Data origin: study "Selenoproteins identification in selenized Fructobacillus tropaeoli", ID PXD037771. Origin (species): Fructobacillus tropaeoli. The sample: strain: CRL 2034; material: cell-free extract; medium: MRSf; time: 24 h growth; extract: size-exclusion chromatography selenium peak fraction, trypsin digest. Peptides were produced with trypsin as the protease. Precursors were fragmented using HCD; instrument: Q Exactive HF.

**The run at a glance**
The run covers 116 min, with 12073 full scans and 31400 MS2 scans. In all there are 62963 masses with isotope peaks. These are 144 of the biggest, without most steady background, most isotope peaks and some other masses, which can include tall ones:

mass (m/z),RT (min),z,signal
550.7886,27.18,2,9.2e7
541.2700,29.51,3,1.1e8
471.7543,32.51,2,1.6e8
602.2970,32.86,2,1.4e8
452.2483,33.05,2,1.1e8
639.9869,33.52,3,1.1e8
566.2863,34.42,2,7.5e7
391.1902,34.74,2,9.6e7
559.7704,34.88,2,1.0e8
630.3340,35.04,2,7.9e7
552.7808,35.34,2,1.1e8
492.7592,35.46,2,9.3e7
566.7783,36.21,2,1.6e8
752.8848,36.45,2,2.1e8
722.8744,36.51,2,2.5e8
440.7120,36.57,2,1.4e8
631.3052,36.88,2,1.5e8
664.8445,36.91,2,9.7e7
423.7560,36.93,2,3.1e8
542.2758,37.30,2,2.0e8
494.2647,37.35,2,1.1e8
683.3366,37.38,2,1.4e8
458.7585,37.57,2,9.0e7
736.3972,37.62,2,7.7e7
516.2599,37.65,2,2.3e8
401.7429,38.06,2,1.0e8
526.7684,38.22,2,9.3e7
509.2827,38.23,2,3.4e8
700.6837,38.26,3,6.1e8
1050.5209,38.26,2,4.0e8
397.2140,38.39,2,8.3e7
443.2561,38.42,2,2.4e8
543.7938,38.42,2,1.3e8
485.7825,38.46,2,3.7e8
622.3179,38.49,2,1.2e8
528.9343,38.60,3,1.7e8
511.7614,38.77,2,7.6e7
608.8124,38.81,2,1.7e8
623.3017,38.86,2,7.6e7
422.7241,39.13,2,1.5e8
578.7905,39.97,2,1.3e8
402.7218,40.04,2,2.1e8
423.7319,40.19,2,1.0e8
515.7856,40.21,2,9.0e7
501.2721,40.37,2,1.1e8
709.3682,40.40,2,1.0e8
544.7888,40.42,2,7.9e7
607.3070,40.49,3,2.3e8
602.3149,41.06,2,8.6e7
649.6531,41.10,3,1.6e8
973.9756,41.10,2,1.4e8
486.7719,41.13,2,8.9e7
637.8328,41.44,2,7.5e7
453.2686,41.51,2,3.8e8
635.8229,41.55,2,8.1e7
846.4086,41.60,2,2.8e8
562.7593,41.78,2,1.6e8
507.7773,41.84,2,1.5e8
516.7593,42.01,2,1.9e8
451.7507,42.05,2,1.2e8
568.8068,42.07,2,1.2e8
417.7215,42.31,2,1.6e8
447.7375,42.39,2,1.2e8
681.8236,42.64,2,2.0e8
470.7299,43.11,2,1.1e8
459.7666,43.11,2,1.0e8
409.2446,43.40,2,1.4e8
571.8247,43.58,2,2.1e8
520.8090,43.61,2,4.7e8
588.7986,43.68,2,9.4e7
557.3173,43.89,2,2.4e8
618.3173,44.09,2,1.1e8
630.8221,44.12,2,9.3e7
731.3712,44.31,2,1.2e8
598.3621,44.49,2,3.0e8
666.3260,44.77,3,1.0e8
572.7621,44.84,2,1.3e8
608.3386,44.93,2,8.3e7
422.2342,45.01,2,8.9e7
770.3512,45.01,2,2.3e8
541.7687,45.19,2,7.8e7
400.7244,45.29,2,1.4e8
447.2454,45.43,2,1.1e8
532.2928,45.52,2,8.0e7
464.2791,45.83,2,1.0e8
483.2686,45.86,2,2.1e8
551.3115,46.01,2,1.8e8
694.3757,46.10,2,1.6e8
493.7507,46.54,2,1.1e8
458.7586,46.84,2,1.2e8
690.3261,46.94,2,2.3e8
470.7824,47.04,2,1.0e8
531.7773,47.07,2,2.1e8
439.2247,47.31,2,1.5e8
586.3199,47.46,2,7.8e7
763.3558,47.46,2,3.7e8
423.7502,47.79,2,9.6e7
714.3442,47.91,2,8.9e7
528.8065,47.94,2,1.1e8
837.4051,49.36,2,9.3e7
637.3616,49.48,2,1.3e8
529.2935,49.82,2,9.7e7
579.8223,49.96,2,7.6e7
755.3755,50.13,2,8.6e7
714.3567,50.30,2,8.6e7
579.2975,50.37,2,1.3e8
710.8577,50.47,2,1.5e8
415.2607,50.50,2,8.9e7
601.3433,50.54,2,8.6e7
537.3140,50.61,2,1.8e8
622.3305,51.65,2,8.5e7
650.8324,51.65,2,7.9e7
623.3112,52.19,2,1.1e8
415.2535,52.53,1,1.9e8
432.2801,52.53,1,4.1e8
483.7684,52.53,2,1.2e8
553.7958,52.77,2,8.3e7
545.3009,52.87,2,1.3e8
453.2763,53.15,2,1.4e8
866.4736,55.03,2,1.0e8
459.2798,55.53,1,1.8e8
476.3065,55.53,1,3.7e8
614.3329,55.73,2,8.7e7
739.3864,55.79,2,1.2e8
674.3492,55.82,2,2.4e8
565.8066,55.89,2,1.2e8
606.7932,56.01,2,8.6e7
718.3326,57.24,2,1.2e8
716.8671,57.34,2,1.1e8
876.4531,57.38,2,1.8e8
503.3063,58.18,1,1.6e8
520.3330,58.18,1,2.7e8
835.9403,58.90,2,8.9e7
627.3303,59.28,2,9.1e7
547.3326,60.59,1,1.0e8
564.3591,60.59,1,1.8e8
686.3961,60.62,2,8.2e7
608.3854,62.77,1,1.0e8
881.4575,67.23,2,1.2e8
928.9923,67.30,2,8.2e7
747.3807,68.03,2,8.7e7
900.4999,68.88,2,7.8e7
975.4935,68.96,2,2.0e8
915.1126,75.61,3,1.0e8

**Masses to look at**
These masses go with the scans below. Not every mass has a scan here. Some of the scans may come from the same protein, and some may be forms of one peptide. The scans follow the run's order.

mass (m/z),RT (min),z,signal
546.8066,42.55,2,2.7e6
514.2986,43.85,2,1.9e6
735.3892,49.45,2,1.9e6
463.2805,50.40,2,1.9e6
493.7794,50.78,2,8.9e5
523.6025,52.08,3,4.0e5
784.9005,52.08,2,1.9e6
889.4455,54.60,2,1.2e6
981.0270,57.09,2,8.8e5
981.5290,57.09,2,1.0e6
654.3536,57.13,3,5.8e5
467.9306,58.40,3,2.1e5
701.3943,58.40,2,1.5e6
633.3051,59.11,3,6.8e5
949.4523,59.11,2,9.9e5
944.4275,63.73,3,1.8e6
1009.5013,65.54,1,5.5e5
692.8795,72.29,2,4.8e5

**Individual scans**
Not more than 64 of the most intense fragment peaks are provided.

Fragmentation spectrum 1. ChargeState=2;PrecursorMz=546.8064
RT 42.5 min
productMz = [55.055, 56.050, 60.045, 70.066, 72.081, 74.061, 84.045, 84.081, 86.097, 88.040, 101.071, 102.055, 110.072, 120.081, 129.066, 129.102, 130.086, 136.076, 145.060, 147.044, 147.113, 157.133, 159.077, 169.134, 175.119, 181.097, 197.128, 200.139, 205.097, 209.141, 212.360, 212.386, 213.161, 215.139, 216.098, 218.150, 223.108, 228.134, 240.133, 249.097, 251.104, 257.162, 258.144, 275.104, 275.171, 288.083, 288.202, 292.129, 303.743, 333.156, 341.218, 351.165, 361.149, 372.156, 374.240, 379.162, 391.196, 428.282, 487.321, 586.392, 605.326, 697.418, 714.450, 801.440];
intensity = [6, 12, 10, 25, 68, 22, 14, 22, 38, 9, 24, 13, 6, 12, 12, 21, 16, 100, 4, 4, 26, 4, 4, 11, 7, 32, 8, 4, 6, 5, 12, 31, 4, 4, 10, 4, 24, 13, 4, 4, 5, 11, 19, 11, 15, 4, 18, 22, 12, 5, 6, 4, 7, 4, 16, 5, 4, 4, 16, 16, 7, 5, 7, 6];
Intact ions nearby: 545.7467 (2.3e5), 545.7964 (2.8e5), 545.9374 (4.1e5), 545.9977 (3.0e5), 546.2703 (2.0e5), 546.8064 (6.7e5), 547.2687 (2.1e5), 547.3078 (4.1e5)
Hits:
- AGSYQVLVQK (prob. 0.99)
From: Ribonuclease R (rnr, A0ABN9YU02)
Peak labels:
y1 +K	147.113
y2 +Q	275.171
y3 +V	374.240
y4 +L	487.321
y5 +V	586.392
y6 +Q	714.450
b2 +AG	129.066
b3 +S	216.098
b4 +Y	379.162
y1-H2O	129.102
y1-NH3	130.086
y2-H2O	257.162
y2-NH3	258.144
y6-NH3	697.418
b4-H2O	361.149
a2	101.071
a4	351.165
int(GS)	145.060
int(QV-CO)	200.139
int(VL)	213.161
int(SY-CO)	223.108
int(QV)	228.134
int(SY)	251.104
int(YQ)	292.129
int(QVL)	341.218
int(YQV)	391.196
S immonium	60.045
V immonium	72.081
Q-NH3 immonium	84.045
K-NH3 immonium	84.081
L/I immonium	86.097
Y immonium	136.076

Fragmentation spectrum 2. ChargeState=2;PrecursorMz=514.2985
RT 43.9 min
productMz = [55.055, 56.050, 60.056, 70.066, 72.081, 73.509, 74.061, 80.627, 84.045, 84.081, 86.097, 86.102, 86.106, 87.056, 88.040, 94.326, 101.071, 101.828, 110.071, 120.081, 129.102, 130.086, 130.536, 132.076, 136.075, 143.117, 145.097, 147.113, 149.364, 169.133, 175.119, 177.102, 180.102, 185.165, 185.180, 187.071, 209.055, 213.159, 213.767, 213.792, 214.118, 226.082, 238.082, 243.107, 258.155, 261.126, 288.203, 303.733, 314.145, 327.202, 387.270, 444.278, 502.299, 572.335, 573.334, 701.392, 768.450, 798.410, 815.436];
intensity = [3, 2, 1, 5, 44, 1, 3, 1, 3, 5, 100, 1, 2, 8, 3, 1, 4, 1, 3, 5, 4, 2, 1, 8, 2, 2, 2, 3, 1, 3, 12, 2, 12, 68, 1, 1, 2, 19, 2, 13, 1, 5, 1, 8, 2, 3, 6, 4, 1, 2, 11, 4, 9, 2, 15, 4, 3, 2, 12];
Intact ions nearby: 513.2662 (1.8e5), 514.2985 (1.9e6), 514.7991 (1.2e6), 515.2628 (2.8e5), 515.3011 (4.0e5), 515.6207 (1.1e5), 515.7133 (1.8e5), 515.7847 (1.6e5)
Hits:
- LVNQADVLR (prob. 0.99)
From: Uncharacterized protein (R53137_KAKDMLNK_00176, A0ABM9MMP5)
Peak labels:
y1 +R	175.119
y2 +L	288.203
y3 +V	387.270
y4 +D	502.299
y5 +A	573.334
y6 +Q	701.392
y7 +N	815.436
b2 +LV	213.159
b3 +N	327.202
y7-NH3	798.410
a2	185.165
int(AD)	187.071
int(VN)	214.118
int(NQ)	243.107
int(NQA)	314.145
V immonium	72.081
Q-NH3 immonium	84.045
L/I immonium	86.097
N immonium	87.056
D immonium	88.040
Q immonium	101.071

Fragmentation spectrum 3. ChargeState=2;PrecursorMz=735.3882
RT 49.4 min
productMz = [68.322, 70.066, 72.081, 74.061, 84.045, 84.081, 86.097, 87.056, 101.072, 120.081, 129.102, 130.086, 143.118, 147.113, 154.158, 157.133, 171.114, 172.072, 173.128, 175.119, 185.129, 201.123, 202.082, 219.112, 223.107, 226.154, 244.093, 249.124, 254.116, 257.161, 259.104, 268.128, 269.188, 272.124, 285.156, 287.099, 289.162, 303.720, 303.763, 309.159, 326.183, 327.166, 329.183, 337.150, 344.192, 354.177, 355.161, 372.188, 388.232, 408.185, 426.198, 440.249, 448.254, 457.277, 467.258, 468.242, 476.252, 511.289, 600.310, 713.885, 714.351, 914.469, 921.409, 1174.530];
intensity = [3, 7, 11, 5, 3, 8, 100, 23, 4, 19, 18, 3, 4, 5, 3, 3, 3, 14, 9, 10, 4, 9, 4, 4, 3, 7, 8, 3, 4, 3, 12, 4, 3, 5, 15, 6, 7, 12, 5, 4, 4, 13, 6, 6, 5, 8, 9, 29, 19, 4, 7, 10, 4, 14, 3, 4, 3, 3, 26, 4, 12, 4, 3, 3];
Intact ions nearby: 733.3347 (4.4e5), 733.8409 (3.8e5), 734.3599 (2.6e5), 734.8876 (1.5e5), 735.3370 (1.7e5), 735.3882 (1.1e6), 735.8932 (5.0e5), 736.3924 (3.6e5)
Hits:
- LSNGIASLNPDVNR (prob. 0.99)
From: Ribonuclease R (rnr, A0ABN9YU02)
Peak labels:
y1 +R	175.119
y2 +N	289.162
y3 +V	388.232
y5 +PD	600.310
y6 +N	714.351
y8 +SL	914.469
b2 +LS	201.123
b4 +NG	372.188
b4-H2O	354.177
b4-NH3	355.161
b5-H2O	467.258
b5-NH3	468.242
a2	173.128
a4	344.192
int(GI-CO)	143.118
int(IA-CO)	157.133
int(GI)	171.114
int(NG)	172.072
int(IA)	185.129
int(SN)	202.082
int(SNG)	259.104
int(NGI)	285.156
int(GIAS)	329.183
int(NPDV)	426.198
P immonium	70.066
V immonium	72.081
L/I immonium	86.097
N immonium	87.056

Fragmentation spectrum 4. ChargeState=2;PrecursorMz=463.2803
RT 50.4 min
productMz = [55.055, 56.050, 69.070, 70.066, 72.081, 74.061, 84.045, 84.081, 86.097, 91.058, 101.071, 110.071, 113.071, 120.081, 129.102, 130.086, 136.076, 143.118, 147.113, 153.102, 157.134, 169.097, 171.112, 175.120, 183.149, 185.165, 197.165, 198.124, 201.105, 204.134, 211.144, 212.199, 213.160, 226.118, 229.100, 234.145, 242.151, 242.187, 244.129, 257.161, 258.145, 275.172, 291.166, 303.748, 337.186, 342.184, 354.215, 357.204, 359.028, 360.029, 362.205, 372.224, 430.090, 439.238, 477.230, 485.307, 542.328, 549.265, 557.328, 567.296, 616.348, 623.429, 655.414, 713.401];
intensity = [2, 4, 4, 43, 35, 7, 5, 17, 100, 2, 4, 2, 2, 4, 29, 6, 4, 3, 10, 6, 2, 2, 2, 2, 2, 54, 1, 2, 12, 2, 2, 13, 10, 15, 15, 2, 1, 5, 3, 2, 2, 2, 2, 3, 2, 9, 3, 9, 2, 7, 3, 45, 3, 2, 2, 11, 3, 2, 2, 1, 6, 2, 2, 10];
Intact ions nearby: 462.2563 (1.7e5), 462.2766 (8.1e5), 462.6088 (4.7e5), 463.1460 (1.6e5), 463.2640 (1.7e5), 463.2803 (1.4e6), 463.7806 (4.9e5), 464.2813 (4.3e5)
Hits:
- VIPMLPQK (prob. 0.99)
From: Ribonuclease R (rnr, A0ABN9YU02)
Peak labels:
y1 +K	147.113
y2 +Q	275.172
y3 +P	372.224
y4 +L	485.307
y5 +M	616.348
y6 +P	713.401
y6++	357.204
b2 +VI	213.160
y1-H2O	129.102
y1-NH3	130.086
y2-H2O	257.161
y2-NH3	258.145
y3-H2O	354.215
a2	185.165
int(IP-CO)	183.149
int(PQ-CO)	198.124
int(PM-CO)	201.105
int(IP)	211.144
int(PQ)	226.118
int(PM)	229.100
int(IPM)	342.184
int(PMLP)	439.238
int(PMLPQ)	567.296
P immonium	70.066
V immonium	72.081
Q-NH3 immonium	84.045
K-NH3 immonium	84.081
L/I immonium	86.097
Q immonium	101.071

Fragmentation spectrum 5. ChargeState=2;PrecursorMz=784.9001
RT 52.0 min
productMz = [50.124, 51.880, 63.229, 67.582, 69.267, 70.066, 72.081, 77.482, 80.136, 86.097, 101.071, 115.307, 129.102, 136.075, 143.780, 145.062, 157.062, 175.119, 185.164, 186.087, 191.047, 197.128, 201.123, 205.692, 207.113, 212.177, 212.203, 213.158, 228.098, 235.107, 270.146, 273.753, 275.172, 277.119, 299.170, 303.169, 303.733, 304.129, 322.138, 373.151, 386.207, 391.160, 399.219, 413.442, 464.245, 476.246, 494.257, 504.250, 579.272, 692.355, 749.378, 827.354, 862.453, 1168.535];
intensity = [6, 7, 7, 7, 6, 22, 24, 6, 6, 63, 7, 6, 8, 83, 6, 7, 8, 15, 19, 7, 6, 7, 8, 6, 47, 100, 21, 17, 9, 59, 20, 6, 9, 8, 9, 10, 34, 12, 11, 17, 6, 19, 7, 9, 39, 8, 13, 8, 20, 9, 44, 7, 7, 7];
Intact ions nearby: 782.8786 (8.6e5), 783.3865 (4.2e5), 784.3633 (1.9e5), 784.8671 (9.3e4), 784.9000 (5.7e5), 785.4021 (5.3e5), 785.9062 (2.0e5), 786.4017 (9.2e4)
Hits:
- YASSLGQIGIDTSTR (prob. 0.99)
From: Ribonuclease R (rnr, A0ABN9YU02)
Peak labels:
y1 +R	175.119
y4 +TST	464.245
y6 +ID	692.355
y7 +G	749.378
y8 +I	862.453
b2 +YA	235.107
b3 +S	322.138
b6 +SLG	579.272
b3-H2O	304.129
b4-H2O	391.160
b5-H2O	504.250
a2	207.113
int(GQ)	186.087
int(SL)	201.123
int(LGQ)	299.170
int(IGID)	399.219
L/I immonium	86.097
Q immonium	101.071
Y immonium	136.075

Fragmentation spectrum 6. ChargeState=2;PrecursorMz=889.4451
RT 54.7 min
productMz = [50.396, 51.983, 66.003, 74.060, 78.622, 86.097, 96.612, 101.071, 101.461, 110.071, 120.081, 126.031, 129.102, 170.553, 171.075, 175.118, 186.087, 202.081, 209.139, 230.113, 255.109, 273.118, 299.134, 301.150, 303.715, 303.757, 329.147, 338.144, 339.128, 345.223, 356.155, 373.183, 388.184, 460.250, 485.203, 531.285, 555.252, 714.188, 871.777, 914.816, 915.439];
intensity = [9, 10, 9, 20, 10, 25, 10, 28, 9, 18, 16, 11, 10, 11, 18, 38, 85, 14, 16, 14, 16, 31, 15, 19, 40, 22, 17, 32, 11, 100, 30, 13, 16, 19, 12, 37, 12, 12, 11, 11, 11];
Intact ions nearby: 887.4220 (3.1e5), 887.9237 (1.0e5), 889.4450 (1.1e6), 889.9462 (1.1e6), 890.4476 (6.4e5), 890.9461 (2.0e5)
Hits:
- ANSTQAFTAQNLADGLR (prob. 0.90)
From: Ribonuclease R (rnr, A0ABN9YU02)
Peak labels:
y1 +R	175.118
y3 +GL	345.223
y4 +D	460.250
y5 +A	531.285
b2 +AN	186.087
b3 +S	273.118
b3-H2O	255.109
b4-H2O	356.155
b5-NH3	485.203
b6-H2O	555.252
int(NS)	202.081
int(TQ)	230.113
int(TQA)	301.150
int(STQA)	388.184
T immonium	74.060
L/I immonium	86.097
Q immonium	101.071
F immonium	120.081

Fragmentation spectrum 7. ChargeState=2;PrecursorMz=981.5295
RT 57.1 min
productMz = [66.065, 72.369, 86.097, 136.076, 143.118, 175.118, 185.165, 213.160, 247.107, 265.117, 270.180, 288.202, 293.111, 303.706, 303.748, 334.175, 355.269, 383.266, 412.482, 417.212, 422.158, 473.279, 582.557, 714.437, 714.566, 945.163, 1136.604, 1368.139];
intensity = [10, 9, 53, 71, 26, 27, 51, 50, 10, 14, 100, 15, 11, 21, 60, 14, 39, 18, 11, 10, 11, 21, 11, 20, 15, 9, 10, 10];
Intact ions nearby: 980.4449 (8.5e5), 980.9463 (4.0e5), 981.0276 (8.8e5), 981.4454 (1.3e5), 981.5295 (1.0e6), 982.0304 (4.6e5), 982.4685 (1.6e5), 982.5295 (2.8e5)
Hits:
- LVGIYTAGSQQEGALGQIR via the M+1 peak (prob. 0.90)
From: Ribonuclease R (rnr, A0ABN9YU02)
Peak labels:
y1 +R	175.118
y2 +I	288.202
y4 +GQ	473.279
y7 +GAL	714.437
b2 +LV	213.160
b3 +G	270.180
b4 +I	383.266
a2	185.165
a4	355.269
int(YT-H2O)	247.107
int(YT)	265.117
int(GIY)	334.175
L/I immonium	86.097
Y immonium	136.076

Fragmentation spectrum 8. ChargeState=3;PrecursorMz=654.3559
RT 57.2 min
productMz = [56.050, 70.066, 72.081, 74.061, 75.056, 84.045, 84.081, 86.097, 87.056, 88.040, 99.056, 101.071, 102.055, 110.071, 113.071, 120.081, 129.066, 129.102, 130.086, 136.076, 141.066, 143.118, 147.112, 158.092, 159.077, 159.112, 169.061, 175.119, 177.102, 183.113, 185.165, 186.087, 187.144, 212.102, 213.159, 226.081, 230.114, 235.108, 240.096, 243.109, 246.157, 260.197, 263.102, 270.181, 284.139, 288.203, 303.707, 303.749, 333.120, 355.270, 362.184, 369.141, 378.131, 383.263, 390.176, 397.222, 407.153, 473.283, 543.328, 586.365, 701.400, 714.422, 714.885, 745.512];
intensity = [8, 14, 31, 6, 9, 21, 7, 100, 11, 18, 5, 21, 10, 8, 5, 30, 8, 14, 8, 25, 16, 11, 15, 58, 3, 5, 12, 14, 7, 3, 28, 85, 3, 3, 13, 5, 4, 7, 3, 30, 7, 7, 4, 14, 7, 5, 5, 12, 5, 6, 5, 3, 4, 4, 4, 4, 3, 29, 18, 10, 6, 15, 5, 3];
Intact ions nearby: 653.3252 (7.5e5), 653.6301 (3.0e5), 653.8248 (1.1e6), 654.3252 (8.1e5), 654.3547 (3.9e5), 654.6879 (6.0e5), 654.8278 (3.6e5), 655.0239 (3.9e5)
Hits:
- LVGIYTAGSQQEGALGQIR (prob. 0.90)
From: Ribonuclease R (rnr, A0ABN9YU02)
Peak labels:
y1 +R	175.119
y2 +I	288.203
y4 +GQ	473.283
y5 +L	586.365
y7 +GA	714.422
b2 +LV	213.159
b3 +G	270.181
b4 +I	383.263
y1-NH3	158.092
a2	185.165
a4	355.270
int(TAG-H2O)	212.102
int(TAG)	230.114
V immonium	72.081
T immonium	74.061
E-H2O immonium	84.045
L/I immonium	86.097
Q immonium	101.071
E immonium	102.055
Y immonium	136.076
Likely co-fragmented peptide: NAGFTDGTPWLK, 2+, precursor 653.83. Ions: y1 147.112, b2 186.087, b3 243.109, y2 260.197, b4 390.176, y4 543.328, y6 701.400

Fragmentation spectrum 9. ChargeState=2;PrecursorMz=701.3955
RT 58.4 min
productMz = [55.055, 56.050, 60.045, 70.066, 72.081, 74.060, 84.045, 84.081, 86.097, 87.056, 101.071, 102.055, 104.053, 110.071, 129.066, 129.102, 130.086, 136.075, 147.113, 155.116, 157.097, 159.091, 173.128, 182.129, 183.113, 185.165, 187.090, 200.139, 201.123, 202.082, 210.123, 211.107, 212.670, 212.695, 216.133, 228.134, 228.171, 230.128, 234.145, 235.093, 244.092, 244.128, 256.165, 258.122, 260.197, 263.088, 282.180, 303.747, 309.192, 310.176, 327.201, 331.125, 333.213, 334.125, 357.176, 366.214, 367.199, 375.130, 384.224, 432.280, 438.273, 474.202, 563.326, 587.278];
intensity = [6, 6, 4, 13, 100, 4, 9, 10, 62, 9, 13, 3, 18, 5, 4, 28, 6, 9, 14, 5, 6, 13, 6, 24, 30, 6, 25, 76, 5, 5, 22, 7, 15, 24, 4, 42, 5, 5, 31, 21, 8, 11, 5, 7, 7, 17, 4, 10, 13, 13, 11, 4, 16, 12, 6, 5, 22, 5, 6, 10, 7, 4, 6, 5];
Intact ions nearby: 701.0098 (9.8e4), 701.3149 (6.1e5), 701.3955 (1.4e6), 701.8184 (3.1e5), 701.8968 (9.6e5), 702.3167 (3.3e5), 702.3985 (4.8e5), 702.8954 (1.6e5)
Hits:
- QVVGVLDQMVVSK (prob. 0.99)
From: Ribonuclease R (rnr, A0ABN9YU02)
Peak labels:
y1 +K	147.113
y2 +S	234.145
y3 +V	333.213
y4 +V	432.280
y5 +M	563.326
b2 +QV	228.134
b3 +V	327.201
b4 +G	384.224
y1-H2O	129.102
y1-NH3	130.086
y2-H2O	216.133
b2-H2O	210.123
b2-NH3	211.107
b3-H2O	309.192
b3-NH3	310.176
b4-H2O	366.214
b4-NH3	367.199
a1	101.071
a2	200.139
int(VG)	157.097
int(DQ)	244.092
int(VVG)	256.165
int(LDQ)	357.176
int(DQM)	375.130
int(DQMV)	474.202
S immonium	60.045
V immonium	72.081
Q-NH3 immonium	84.045
K-NH3 immonium	84.081
L/I immonium	86.097
M immonium	104.053

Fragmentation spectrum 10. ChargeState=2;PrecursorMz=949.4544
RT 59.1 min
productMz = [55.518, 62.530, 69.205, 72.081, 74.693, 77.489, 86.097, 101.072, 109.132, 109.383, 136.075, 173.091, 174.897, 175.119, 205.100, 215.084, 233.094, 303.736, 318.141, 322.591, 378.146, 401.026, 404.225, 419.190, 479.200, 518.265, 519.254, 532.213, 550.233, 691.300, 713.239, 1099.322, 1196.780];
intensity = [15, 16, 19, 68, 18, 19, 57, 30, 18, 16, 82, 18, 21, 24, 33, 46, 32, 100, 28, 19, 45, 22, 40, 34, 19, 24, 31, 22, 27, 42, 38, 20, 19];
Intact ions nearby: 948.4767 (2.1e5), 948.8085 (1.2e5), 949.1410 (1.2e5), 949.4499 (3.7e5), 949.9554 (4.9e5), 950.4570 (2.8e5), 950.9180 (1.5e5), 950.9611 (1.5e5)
Hits:
- MTYTAVNEILAGDDQTR (prob. 0.90)
From: Ribonuclease R (rnr, A0ABN9YU02)
Peak labels:
y1 +R	175.119
y3 +QT	404.225
y4 +D	519.254
y6 +GD	691.300
b2 +MT	233.094
b2-H2O	215.084
b3-H2O	378.146
b4-H2O	479.200
b5-H2O	550.233
a2	205.100
int(TA)	173.091
V immonium	72.081
L/I immonium	86.097
Q immonium	101.072
Y immonium	136.075

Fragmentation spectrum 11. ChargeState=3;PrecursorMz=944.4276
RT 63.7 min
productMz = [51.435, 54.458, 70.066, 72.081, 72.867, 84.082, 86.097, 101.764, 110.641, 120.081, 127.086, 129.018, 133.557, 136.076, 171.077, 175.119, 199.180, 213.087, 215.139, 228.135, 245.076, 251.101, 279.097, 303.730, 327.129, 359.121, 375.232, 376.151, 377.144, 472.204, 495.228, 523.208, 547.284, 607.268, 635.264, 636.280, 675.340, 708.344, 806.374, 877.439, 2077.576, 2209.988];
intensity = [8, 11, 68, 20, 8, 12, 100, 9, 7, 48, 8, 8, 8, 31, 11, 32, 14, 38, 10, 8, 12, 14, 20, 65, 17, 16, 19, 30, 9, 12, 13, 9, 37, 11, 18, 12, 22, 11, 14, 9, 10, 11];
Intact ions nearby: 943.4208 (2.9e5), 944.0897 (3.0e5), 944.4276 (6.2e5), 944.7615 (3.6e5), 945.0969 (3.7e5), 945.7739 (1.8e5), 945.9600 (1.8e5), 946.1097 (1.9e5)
Hits:
- YDENLPDYFIAPDNTGQAMQGDTVR via the M+1 peak (prob. 0.90)
From: Ribonuclease R (rnr, A0ABN9YU02)
Peak labels:
y1 +R	175.119
y3 +TV	375.232
y5 +GD	547.284
y6 +Q	675.340
y7 +M	806.374
b2 +YD	279.097
b5 +ENL	635.264
a2	251.101
a5	607.268
int(PD)	213.087
int(NL)	228.135
int(DE)	245.076
int(PDN)	327.129
int(DEN)	359.121
int(PDY)	376.151
int(DENL)	472.204
P immonium	70.066
V immonium	72.081
L/I immonium	86.097
F immonium	120.081
Y immonium	136.076

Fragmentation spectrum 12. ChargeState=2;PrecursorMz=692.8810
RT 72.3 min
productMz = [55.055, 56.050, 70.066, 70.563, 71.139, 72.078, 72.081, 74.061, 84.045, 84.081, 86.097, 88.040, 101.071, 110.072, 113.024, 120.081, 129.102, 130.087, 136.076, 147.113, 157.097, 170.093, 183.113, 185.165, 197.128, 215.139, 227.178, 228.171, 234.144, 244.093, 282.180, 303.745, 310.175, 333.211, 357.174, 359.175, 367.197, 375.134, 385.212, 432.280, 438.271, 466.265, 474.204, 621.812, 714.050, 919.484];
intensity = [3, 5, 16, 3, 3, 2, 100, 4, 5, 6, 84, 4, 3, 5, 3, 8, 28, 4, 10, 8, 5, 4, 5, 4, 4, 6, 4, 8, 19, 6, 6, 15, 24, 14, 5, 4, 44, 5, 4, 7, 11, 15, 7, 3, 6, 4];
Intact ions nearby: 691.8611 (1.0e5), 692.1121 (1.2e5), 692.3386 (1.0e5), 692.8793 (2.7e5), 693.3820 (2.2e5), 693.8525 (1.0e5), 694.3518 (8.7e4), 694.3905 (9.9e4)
Relative to scan 9, the neutral mass is about 17.03 Da lighter. Recurring here: scan 9's y1, y2, y3 and y4. Shifted by that mass: that scan's b3 to 310.175, b4 to 367.197.
Hits:
- (pyro)-QVVGVLDQMVVSK (prob. 0.99)
From: Ribonuclease R (rnr, A0ABN9YU02)
Peak labels:
y1 +K	147.113
y2 +S	234.144
y3 +V	333.211
y4 +V	432.280
y8	919.484
b3 +(pyro)-QVV	310.175
b4 +G	367.197
b5 +V	466.265
y1-H2O	129.102
y1-NH3	130.087
a1	84.045
a2	183.113
a3	282.180
a5	438.271
int(VG)	157.097
int(DQ)	244.093
int(LDQ)	357.174
int(QMV)	359.175
int(DQM)	375.134
int(DQMV)	474.204
V immonium	72.081
K-NH3 immonium	84.081
L/I immonium	86.097
D immonium	88.040
Q immonium	101.071

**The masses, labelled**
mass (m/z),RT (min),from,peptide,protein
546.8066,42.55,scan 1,AGSYQVLVQK,rnr
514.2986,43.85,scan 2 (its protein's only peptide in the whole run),LVNQADVLR,Uncharacterized protein (A0ABM9MMP5) (rests on one peptide)
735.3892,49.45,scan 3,LSNGIASLNPDVNR,rnr
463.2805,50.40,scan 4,VIPMLPQK,rnr
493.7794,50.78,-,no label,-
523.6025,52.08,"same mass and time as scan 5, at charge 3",YASSLGQIGIDTSTR,rnr
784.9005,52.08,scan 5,YASSLGQIGIDTSTR,rnr
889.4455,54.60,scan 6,ANSTQAFTAQNLADGLR,rnr
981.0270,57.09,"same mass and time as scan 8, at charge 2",LVGIYTAGSQQEGALGQIR,rnr
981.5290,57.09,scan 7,LVGIYTAGSQQEGALGQIR via the M+1 peak,rnr
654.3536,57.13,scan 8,LVGIYTAGSQQEGALGQIR,rnr
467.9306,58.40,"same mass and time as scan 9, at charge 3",QVVGVLDQMVVSK,rnr
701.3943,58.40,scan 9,QVVGVLDQMVVSK,rnr
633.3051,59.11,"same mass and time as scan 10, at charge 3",MTYTAVNEILAGDDQTR,rnr
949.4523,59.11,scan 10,MTYTAVNEILAGDDQTR,rnr
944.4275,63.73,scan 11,YDENLPDYFIAPDNTGQAMQGDTVR via the M+1 peak,rnr
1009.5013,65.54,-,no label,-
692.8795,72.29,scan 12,(pyro)-QVVGVLDQMVVSK,rnr

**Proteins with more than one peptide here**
- Scans 1, 3, 4, 5, 6, 7, 8, 9, 10, 11 and 12: 9 peptides of Ribonuclease R (rnr, A0ABN9YU02). These scans cover residues 16-32, 41-53, 87-111, 140-158, 164-173, 325-346, 377-393 and 595-609 of its 831 residues.